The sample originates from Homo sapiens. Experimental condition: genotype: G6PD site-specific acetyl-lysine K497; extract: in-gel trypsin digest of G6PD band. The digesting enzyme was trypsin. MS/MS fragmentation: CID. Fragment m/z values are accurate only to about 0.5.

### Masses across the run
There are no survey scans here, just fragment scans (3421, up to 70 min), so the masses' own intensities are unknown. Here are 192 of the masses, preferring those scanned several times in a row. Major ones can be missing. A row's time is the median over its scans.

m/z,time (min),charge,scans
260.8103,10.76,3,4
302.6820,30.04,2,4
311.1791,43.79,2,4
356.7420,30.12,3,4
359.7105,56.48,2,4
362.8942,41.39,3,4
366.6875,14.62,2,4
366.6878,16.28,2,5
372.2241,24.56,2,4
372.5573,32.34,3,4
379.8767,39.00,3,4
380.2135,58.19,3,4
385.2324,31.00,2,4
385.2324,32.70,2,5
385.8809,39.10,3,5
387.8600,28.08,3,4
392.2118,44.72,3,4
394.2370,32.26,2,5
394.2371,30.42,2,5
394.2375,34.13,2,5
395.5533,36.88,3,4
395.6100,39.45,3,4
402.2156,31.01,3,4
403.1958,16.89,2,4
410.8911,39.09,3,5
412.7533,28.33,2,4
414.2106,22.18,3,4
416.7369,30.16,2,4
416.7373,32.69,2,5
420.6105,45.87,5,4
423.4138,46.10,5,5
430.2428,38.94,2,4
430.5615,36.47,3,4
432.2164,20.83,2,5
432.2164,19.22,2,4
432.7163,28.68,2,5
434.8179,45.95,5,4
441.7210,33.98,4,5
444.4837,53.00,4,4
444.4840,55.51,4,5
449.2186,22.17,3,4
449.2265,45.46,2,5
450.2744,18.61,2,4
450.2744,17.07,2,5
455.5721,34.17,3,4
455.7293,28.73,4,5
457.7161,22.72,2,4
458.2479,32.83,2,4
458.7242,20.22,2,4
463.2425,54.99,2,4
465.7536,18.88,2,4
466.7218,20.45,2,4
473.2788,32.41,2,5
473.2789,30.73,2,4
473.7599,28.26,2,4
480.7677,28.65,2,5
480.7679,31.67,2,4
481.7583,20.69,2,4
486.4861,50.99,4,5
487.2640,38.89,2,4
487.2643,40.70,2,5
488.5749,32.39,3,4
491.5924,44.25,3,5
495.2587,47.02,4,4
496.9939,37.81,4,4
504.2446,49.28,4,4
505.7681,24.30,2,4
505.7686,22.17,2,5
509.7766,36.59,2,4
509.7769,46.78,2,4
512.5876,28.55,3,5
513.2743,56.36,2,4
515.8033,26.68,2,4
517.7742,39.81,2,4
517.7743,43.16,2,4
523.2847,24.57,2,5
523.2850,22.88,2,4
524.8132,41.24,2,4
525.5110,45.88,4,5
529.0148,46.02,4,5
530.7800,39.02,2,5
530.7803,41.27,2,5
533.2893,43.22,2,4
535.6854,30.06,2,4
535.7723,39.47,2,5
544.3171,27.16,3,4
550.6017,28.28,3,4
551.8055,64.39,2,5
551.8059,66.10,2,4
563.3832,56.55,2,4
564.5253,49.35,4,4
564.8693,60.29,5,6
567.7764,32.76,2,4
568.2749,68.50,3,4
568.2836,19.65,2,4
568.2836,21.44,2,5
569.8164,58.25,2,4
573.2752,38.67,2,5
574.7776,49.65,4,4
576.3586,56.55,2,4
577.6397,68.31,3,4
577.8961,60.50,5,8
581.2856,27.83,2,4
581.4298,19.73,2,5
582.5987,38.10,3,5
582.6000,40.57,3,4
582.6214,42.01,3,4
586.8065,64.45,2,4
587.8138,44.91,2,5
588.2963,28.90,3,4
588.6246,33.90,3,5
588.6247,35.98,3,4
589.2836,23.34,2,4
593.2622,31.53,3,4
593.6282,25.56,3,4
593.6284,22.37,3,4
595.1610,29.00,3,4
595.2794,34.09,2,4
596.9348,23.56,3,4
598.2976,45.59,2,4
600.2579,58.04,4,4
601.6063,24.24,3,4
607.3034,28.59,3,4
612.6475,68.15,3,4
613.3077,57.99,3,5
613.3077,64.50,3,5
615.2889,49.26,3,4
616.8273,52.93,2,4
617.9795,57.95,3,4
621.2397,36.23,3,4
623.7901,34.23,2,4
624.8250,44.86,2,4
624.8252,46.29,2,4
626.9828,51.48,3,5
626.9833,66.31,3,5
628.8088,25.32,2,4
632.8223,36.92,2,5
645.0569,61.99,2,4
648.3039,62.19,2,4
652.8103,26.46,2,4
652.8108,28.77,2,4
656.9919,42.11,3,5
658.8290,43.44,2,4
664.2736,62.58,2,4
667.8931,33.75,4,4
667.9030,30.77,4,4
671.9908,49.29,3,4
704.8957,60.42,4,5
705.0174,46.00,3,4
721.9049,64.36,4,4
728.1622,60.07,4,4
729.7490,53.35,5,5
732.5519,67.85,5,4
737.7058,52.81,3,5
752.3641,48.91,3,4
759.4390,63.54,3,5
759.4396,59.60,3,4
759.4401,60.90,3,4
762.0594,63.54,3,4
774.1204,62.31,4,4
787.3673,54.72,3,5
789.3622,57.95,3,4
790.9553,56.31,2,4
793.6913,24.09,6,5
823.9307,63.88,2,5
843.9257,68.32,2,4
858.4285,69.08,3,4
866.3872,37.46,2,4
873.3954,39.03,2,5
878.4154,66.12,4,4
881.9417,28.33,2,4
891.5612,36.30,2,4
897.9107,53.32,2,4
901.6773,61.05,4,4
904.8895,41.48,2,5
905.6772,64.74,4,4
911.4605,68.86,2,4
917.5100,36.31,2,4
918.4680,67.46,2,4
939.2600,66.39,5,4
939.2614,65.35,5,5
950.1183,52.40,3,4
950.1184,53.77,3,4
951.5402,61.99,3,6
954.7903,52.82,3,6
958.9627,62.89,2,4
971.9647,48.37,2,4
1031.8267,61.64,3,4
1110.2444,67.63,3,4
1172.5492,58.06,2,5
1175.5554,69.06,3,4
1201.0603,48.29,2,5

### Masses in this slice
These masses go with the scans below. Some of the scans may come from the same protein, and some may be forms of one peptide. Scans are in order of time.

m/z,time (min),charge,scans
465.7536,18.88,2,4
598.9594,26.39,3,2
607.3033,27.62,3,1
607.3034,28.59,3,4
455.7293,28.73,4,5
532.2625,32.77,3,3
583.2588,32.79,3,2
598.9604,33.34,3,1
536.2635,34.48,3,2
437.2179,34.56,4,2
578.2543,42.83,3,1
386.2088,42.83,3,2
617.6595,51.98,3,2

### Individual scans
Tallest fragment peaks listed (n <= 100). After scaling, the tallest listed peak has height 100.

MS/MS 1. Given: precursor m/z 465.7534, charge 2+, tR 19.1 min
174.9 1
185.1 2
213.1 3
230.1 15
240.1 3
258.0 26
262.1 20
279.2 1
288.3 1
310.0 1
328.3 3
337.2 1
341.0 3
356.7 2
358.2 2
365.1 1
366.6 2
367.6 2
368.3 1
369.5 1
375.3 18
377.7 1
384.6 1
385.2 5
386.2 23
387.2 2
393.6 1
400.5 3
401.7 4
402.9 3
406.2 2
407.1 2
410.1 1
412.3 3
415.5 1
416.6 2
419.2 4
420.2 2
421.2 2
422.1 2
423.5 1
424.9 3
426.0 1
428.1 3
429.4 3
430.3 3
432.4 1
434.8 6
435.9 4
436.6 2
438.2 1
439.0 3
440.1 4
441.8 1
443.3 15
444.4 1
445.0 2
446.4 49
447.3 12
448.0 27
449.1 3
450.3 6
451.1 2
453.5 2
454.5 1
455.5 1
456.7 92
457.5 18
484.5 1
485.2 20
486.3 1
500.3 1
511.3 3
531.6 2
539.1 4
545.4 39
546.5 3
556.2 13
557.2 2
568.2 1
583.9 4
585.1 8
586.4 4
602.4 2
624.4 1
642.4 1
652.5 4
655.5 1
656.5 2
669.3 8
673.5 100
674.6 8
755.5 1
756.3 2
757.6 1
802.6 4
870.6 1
What it could be:
1. (+57.02)-AEQVALSR: 0.60
2. AE(+57.02)QVALSR: 0.25
Annotation for the first candidate: 230.1 [a2+]; 240.1 [b2-H2O+]; 258.0 [b2+]; 262.1 [y2+]; 375.3 [y3+]; 386.2 [b3+]; 387.2 [b3+ isotope]; 446.4 [y4+]; 447.3 [y4+ isotope]; 456.7 [p-H2O++]; 485.2 [b4+]; 486.3 [b4+ isotope]; 545.4 [y5+]; 546.5 [y5+ isotope]; 556.2 [b5+]; 557.2 [b5+ isotope]; 656.5 [y6-NH3+]; 669.3 [b6+]; 673.5 [y6+]; 674.6 [y6+ isotope]

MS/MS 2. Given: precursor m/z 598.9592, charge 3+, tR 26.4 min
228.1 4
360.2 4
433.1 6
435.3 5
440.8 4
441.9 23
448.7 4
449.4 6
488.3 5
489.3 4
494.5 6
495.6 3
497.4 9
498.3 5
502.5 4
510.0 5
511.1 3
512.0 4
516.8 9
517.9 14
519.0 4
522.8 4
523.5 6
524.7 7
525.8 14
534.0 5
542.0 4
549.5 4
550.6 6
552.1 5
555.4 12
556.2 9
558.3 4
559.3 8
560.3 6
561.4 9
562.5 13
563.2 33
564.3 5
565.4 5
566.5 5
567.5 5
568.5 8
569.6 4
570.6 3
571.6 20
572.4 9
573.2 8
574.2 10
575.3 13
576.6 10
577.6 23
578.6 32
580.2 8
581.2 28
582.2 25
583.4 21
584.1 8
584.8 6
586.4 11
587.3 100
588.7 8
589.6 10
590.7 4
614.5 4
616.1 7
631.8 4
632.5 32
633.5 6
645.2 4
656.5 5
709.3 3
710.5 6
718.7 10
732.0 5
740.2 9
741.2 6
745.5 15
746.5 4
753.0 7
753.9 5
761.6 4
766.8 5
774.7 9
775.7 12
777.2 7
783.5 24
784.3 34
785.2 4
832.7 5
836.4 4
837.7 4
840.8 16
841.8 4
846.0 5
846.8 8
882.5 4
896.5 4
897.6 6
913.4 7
What it could be: unassigned

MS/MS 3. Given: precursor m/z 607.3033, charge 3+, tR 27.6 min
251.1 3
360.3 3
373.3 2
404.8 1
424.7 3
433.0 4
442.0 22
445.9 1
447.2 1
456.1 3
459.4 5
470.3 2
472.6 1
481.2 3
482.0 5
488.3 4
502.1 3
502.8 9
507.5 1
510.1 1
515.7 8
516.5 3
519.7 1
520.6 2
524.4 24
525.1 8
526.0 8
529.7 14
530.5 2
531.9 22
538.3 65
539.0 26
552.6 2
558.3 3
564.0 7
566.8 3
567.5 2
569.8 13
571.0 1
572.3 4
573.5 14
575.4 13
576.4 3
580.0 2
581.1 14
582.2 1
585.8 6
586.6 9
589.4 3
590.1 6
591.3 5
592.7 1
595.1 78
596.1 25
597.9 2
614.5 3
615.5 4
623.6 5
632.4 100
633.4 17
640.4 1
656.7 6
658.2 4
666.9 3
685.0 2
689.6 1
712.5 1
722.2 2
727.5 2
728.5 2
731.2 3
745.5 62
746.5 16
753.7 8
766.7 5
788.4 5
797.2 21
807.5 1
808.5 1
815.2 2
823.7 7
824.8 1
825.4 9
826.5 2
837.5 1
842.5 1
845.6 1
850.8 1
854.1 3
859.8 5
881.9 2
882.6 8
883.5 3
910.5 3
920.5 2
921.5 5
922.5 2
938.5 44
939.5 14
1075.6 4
What it could be:
1. LNSHM(+57.02)NALHLGSQANR: 0.40
2. LNSH(+57.02)MNALHLGSQANR: 0.35
Annotation for the first candidate: 360.3 [y3+]; 442.0 [y8++]; 488.3 [y4+]; 502.8 [y13+++]; 531.9 [y14+++]; 538.3 [b9++]; 569.8 [y15+++]; 575.4 [y5+]; 576.4 [y5+ isotope]; 595.1 [b10++]; 632.4 [y6+]; 633.4 [y6+ isotope]; 666.9 [b12++]; 685.0 [y12++]; 728.5 [y7-NH3+]; 745.5 [y7+]; 746.5 [y7+ isotope]; 766.7 [b14++]; 797.2 [y14++]; 823.7 [b15++]; 825.4 [b7+]; 826.5 [b7+ isotope]; 854.1 [y15++]; 882.6 [y8+]; 883.5 [y8+ isotope]; 921.5 [b8-NH3+]; 922.5 [b8-NH3+ isotope]; 938.5 [b8+]; 939.5 [b8+ isotope]; 1075.6 [b9+]

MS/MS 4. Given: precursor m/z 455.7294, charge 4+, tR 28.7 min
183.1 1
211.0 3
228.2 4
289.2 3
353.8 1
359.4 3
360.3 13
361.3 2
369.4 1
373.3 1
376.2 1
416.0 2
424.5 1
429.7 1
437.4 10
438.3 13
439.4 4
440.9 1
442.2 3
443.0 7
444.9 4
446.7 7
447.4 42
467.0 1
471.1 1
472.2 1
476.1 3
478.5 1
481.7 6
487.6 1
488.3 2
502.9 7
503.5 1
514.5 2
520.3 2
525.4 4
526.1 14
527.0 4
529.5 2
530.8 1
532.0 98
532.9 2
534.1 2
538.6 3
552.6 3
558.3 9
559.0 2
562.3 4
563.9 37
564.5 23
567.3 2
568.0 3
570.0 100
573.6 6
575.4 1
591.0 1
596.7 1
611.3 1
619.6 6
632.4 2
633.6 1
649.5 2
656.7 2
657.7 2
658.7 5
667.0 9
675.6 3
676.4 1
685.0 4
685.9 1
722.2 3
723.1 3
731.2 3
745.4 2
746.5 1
What it could be:
1. LNSHMNALH(+57.02)LGSQANR: 0.80
2. LNSHM(+57.02)NALHLGSQANR: 0.05
Annotation for the first candidate: 228.2 [b2+]; 289.2 [y2+]; 360.3 [y3+]; 361.3 [y3+ isotope]; 532.0 [y14+++]; 558.3 [y5-NH3+]; 562.3 [y10++]; 570.0 [y15+++]; 632.4 [y6+]; 667.0 [b12++]; 685.0 [y12++]

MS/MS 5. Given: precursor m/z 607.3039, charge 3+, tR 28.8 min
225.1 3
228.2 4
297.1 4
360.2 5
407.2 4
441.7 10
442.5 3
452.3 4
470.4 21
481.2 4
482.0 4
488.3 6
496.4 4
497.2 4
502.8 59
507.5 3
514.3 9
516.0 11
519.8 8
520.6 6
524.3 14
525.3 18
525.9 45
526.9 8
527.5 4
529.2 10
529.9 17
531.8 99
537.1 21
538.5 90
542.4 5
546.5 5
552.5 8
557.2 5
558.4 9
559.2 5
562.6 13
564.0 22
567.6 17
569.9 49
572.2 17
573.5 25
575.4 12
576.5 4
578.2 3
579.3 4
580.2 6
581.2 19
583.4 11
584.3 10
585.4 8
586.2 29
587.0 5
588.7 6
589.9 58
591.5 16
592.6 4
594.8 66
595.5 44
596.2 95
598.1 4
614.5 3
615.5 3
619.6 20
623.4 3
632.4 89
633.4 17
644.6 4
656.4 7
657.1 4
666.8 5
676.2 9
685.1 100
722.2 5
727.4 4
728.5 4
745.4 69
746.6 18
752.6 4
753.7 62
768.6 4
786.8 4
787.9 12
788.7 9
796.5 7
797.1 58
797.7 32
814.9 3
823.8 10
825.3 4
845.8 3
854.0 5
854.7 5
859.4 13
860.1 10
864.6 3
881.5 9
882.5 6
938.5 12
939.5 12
What it could be:
1. LNSHMNALH(+57.02)LGSQANR: 0.70
Annotation: 228.2 [b2+]; 360.2 [y3+]; 452.3 [b4+]; 470.4 [y8++]; 488.3 [y4+]; 502.8 [y13+++]; 531.8 [y14+++]; 538.5 [b9++]; 562.6 [y10++]; 569.9 [y15+++]; 575.4 [y5+]; 576.5 [y5+ isotope]; 583.4 [b5+]; 594.8 [b10++]; 619.6 [y11++]; 632.4 [y6+]; 633.4 [y6+ isotope]; 685.1 [y12++]; 745.4 [y7+]; 746.6 [y7+ isotope]; 753.7 [y13++]; 797.1 [y14++]; 823.8 [b15++]; 854.0 [y15++]; 881.5 [b8+]; 882.5 [b8+ isotope]; 939.5 [y8+]

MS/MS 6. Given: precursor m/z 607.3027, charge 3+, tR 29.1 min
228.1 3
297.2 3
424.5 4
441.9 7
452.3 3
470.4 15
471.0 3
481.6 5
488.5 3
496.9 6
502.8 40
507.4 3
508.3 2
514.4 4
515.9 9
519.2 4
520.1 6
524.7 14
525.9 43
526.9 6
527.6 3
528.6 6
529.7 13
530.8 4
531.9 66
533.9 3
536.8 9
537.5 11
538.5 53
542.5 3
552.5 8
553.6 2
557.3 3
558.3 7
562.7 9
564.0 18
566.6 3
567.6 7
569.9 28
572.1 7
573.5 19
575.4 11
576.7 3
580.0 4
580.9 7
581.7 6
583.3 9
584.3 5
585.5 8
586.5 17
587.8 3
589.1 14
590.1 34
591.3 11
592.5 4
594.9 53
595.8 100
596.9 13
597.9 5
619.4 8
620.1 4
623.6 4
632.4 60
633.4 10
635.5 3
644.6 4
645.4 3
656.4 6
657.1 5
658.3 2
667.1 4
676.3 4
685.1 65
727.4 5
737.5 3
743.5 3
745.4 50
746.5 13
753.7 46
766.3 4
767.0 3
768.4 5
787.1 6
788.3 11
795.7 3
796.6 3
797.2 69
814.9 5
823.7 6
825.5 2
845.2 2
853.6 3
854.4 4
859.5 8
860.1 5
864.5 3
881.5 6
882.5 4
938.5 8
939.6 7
What it could be:
1. LNSHMNALH(+57.02)LGSQANR: 0.70
Annotation: 452.3 [b4+]; 470.4 [y8++ or y4-H2O+]; 502.8 [y13+++]; 531.9 [y14+++]; 538.5 [b9++]; 562.7 [y10++]; 569.9 [y15+++]; 575.4 [y5+]; 583.3 [b5+]; 594.9 [b10++]; 619.4 [y11++]; 632.4 [y6+]; 633.4 [y6+ isotope]; 685.1 [y12++]; 745.4 [y7+]; 746.5 [y7+ isotope]; 753.7 [y13++]; 768.4 [b7+]; 797.2 [y14++]; 881.5 [b8+]

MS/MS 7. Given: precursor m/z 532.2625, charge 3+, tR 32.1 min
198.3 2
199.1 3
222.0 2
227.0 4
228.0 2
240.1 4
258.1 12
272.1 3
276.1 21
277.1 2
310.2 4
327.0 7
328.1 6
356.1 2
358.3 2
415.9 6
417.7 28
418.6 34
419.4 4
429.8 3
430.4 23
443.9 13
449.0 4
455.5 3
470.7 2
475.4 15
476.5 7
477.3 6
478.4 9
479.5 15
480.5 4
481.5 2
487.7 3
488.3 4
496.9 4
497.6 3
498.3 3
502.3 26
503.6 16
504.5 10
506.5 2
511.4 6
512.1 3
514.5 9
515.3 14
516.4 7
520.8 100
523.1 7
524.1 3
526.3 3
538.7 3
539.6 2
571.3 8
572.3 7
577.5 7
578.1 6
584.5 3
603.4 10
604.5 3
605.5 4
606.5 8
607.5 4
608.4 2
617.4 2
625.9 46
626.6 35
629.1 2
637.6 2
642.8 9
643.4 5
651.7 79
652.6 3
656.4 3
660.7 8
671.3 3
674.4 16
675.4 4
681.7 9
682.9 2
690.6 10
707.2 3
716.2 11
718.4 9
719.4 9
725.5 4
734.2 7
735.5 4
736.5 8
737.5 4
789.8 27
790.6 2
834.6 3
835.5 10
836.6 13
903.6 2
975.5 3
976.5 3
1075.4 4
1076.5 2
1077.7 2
What it could be:
1. QSEPFFK(+57.02)ATPEEK: 0.90
Annotation: 258.1 [y2-H2O+]; 276.1 [y2+]; 417.7 [y10+++]; 430.4 [y7++]; 502.3 [y4+]; 503.6 [y8++]; 603.4 [y5+]; 604.5 [y5+ isotope]; 625.9 [y10++]; 651.7 [b11-H2O++]; 674.4 [y6+]; 675.4 [y6+ isotope]; 690.6 [y11++]; 718.4 [b6-H2O+]; 736.5 [b6+]; 737.5 [b6+ isotope]

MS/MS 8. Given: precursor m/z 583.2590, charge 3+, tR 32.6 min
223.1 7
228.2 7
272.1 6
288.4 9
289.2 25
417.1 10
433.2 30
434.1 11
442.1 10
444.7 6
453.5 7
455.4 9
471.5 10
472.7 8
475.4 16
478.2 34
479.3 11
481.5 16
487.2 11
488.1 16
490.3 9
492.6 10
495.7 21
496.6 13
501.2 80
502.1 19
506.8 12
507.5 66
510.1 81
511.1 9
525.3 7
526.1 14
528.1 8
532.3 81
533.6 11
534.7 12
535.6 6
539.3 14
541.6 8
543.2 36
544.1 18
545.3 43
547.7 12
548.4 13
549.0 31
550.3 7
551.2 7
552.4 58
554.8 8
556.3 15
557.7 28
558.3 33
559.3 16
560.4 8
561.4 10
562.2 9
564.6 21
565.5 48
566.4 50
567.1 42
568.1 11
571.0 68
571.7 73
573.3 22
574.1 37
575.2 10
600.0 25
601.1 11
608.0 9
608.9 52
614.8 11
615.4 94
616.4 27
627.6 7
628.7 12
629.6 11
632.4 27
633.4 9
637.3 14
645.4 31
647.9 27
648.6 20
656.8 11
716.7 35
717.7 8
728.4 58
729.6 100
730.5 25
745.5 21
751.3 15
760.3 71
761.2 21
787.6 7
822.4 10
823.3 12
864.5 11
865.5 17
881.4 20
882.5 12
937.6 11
What it could be:
1. NIHESC(+57.02)M(+15.99)SQIGWNR: 0.60
2. NIH(+15.99)ESC(+57.02)MSQIGWNR: 0.10
Annotation for the first candidate: 228.2 [b2+]; 272.1 [y2-NH3+]; 289.2 [y2+]; 444.7 [b7++]; 475.4 [y3+]; 532.3 [y4+]; 545.3 [y13+++]; 552.4 [b9++]; 608.9 [b10++]; 637.3 [b11++]; 645.4 [y5+]; 787.6 [b13++]

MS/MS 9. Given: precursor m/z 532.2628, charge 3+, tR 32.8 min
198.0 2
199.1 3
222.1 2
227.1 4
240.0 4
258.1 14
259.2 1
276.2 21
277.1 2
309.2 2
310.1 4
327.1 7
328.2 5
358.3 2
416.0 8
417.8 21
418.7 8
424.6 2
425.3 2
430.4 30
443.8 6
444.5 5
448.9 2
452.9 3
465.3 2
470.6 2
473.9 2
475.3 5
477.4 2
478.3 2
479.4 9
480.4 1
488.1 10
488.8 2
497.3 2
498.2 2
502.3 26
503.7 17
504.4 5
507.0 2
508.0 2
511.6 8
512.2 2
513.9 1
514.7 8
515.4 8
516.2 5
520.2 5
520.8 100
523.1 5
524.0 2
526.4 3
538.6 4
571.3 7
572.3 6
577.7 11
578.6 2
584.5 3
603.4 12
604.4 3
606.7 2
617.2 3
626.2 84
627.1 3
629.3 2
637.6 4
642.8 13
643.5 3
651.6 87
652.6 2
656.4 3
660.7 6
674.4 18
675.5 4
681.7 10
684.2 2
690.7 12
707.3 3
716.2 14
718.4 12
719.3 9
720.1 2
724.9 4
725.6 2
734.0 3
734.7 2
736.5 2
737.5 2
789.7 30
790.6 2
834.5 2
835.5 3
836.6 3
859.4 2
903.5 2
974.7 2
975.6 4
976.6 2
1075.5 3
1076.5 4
Same precursor as scan 7. The peaks in common include that scan's y4+, y5+, y6+, y7++, y8++, y10++, y10+++ and y11++.
What it could be:
1. QSEPFFK(+57.02)ATPEEK: 0.90
Annotation: 199.1 [b2-NH3+]; 258.1 [y2-H2O+]; 276.2 [y2+]; 417.8 [y10+++]; 430.4 [y7++]; 488.1 [b8-H2O++]; 502.3 [y4+]; 503.7 [y8++]; 571.3 [b5-H2O+]; 577.7 [y9++]; 603.4 [y5+]; 604.4 [y5+ isotope]; 626.2 [y10++]; 651.6 [b11-H2O++]; 674.4 [y6+]; 675.5 [y6+ isotope]; 690.7 [y11++]; 716.2 [b12-H2O++ or b12-NH3++]; 718.4 [b6-H2O+]; 734.0 [y12++]; 859.4 [y7+]

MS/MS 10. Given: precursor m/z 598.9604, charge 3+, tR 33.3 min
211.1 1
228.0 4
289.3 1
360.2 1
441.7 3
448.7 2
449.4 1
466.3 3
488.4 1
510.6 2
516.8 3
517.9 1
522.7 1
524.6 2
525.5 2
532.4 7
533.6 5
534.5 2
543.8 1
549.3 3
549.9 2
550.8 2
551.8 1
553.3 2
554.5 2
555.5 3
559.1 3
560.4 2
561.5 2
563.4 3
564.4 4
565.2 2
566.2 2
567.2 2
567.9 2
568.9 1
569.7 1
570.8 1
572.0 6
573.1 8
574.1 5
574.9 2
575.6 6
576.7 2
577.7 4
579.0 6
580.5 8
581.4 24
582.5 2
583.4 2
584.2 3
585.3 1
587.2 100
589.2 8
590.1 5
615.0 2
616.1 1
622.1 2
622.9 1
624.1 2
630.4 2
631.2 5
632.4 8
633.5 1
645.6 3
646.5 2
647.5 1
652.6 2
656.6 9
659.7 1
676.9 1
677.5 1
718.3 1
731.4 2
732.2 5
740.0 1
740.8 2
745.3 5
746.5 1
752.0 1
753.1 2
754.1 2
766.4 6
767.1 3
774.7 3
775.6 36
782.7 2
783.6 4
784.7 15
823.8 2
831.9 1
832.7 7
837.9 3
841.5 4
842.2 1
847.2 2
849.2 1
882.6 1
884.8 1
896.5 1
What it could be:
1. LNSH(+15.99)M(+15.99)NALHLGSQANR: 0.70
Annotation: 441.7 [y8++]; 587.2 [a5+]; 632.4 [y6+]; 633.5 [y6+ isotope]; 740.8 [y13++]; 775.6 [y14-H2O++]; 784.7 [y14++]; 841.5 [y15++]

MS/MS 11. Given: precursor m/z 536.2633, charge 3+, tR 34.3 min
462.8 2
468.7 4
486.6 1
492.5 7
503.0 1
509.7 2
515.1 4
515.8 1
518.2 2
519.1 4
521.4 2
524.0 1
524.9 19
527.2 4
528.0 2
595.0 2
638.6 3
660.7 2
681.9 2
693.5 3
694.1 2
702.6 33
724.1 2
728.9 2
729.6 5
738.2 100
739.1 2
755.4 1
What it could be:
1. LNSHMNALHLGSQAN: 0.40
Annotation: 702.6 [b13++]; 738.2 [b14++]

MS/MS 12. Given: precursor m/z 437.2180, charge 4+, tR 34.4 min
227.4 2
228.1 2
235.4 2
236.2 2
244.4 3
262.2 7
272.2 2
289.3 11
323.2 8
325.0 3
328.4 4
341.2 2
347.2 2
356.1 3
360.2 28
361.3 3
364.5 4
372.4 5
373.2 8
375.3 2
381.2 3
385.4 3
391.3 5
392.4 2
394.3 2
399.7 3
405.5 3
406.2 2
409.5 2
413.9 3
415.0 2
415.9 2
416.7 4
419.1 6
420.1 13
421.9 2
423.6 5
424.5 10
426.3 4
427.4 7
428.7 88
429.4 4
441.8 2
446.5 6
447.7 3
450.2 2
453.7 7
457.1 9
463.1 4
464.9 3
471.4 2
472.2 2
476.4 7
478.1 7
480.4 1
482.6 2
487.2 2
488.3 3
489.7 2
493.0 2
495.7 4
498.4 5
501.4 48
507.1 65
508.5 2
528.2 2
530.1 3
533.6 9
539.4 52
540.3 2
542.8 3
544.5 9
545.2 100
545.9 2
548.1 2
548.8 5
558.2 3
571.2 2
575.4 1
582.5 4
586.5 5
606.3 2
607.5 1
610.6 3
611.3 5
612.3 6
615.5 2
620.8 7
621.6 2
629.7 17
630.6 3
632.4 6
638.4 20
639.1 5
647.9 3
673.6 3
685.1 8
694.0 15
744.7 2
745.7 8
What it could be:
1. LNSHMN(-17.03)ALHLGSQANR: 0.65
2. LN(-17.03)SHMNALHLGSQANR: 0.05
Annotation for the first candidate: 228.1 [b2+]; 289.3 [y2+]; 360.2 [y3+]; 361.3 [y3+ isotope]; 488.3 [y4+]; 501.4 [b9++]; 507.1 [y14+++]; 545.2 [y15+++]; 629.7 [b12++]; 632.4 [y6+]; 694.0 [b13++]

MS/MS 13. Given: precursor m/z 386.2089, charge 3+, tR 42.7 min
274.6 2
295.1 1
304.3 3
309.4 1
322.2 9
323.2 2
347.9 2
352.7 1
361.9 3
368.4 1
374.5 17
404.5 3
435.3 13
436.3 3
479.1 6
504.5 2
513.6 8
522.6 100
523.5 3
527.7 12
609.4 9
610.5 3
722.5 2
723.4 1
What it could be:
1. DRSYLSIFR: 0.85
Annotation: 304.3 [y2-H2O+]; 322.2 [y2+]; 361.9 [b6++]; 435.3 [y3+]; 436.3 [y3+ isotope]; 522.6 [y4+ or b4+]; 722.5 [b6+]; 723.4 [b6+ isotope]

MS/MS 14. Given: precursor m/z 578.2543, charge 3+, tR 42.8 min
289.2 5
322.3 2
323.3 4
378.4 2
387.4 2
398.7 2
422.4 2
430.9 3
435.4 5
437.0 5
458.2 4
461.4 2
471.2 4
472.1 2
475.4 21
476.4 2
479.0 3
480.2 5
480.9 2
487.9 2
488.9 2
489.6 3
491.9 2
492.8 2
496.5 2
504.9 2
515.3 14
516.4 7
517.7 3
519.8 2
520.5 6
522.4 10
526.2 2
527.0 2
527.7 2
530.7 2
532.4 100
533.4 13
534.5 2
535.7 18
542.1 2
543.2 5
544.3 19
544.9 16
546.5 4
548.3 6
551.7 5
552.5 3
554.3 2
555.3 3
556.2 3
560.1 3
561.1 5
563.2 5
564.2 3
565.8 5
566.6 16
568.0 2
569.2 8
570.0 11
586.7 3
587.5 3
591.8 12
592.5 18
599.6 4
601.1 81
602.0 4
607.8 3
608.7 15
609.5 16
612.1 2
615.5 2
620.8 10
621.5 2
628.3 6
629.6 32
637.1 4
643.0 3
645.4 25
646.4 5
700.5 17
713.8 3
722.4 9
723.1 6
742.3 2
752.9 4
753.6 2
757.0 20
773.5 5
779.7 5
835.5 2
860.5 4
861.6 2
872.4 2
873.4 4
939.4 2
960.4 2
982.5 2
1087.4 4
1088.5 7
What it could be:
1. N(+0.98)IHESC(+57.02)MSQIGWNR: 0.95
Annotation: 289.2 [y2+]; 475.4 [y3+]; 476.4 [y3+ isotope]; 515.3 [y4-NH3+]; 532.4 [y4+]; 533.4 [y4+ isotope]; 535.7 [b9-H2O++]; 544.9 [b9++]; 592.5 [b10-H2O++]; 601.1 [b10++]; 620.8 [b11-H2O++]; 629.6 [b11++]; 645.4 [y5+]; 646.4 [y5+ isotope]; 742.3 [b6+]; 773.5 [y6+]; 860.5 [y7+]; 861.6 [y7+ isotope]; 873.4 [b7+]; 960.4 [b8+]; 1088.5 [b9+]

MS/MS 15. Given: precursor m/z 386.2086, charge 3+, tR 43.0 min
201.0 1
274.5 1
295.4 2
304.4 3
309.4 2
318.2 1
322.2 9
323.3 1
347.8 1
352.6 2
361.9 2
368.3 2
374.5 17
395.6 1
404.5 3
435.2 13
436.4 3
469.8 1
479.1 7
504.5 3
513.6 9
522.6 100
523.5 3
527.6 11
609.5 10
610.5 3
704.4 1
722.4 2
The same precursor as scan 13 and at about the same time. Recurring here: scan 13's b6+, b6++, y2+ and y3+.
What it could be:
1. DRSYLSIFR: 0.98
Annotation: 304.4 [y2-H2O+]; 322.2 [y2+]; 361.9 [b6++]; 435.2 [y3+]; 436.4 [y3+ isotope]; 522.6 [y4+ or b4+]; 722.4 [b6+]

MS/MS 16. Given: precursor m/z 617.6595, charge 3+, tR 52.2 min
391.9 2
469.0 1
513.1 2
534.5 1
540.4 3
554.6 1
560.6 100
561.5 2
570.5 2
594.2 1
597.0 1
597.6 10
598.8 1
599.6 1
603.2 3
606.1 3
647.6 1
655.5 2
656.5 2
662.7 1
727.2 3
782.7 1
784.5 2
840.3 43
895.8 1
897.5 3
What it could be:
1. ATPEEK(+57.02)LKLEDFFAR: 0.45
2. ATPEE(+57.02)KLKLEDFFAR: 0.15
3. ATPE(+57.02)EKLKLEDFFAR: 0.05
Annotation for the first candidate: 540.4 [y4+]; 560.6 [y13+++]; 727.2 [y11++]; 840.3 [y13++]; 897.5 [y7+]

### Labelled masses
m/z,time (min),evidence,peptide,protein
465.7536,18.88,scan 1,(+57.02)-AEQVALSR (site uncertain),G6PD
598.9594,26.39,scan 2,unlabelled,-
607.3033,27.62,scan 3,LNSHM(+57.02)NALHLGSQANR (only a guess),"G6PD, if the peptide is right"
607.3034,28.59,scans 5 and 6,LNSHMNALH(+57.02)LGSQANR (uncertain),"G6PD, if the peptide is right"
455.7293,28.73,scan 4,LNSHMNALH(+57.02)LGSQANR (site uncertain),G6PD
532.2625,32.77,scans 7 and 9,QSEPFFK(+57.02)ATPEEK,G6PD
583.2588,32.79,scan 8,NIHESC(+57.02)M(+15.99)SQIGWNR (uncertain),"G6PD, if the peptide is right"
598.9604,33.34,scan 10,LNSH(+15.99)M(+15.99)NALHLGSQANR (uncertain),"G6PD, if the peptide is right"
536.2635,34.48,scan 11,LNSHMNALHLGSQAN (only a guess),"G6PD, if the peptide is right"
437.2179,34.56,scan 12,LNSHMN(-17.03)ALHLGSQANR (uncertain),"G6PD, if the peptide is right"
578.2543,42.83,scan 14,N(+0.98)IHESC(+57.02)MSQIGWNR,G6PD
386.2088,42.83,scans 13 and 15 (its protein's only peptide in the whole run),DRSYLSIFR,GRAMD1C (rests on one peptide)
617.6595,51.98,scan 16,ATPEEK(+57.02)LKLEDFFAR (only a guess),"G6PD, if the peptide is right"

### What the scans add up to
- Scans 1, 4, 7, 9 and 14: 4 peptides of Glucose-6-phosphate 1-dehydrogenase (G6PD, P11413). These scans cover residues 2-9, 83-95, 121-136 and 153-166 of its 515 residues. Scans 3, 5, 6, 8, 10, 11, 12 and 16 may belong here too.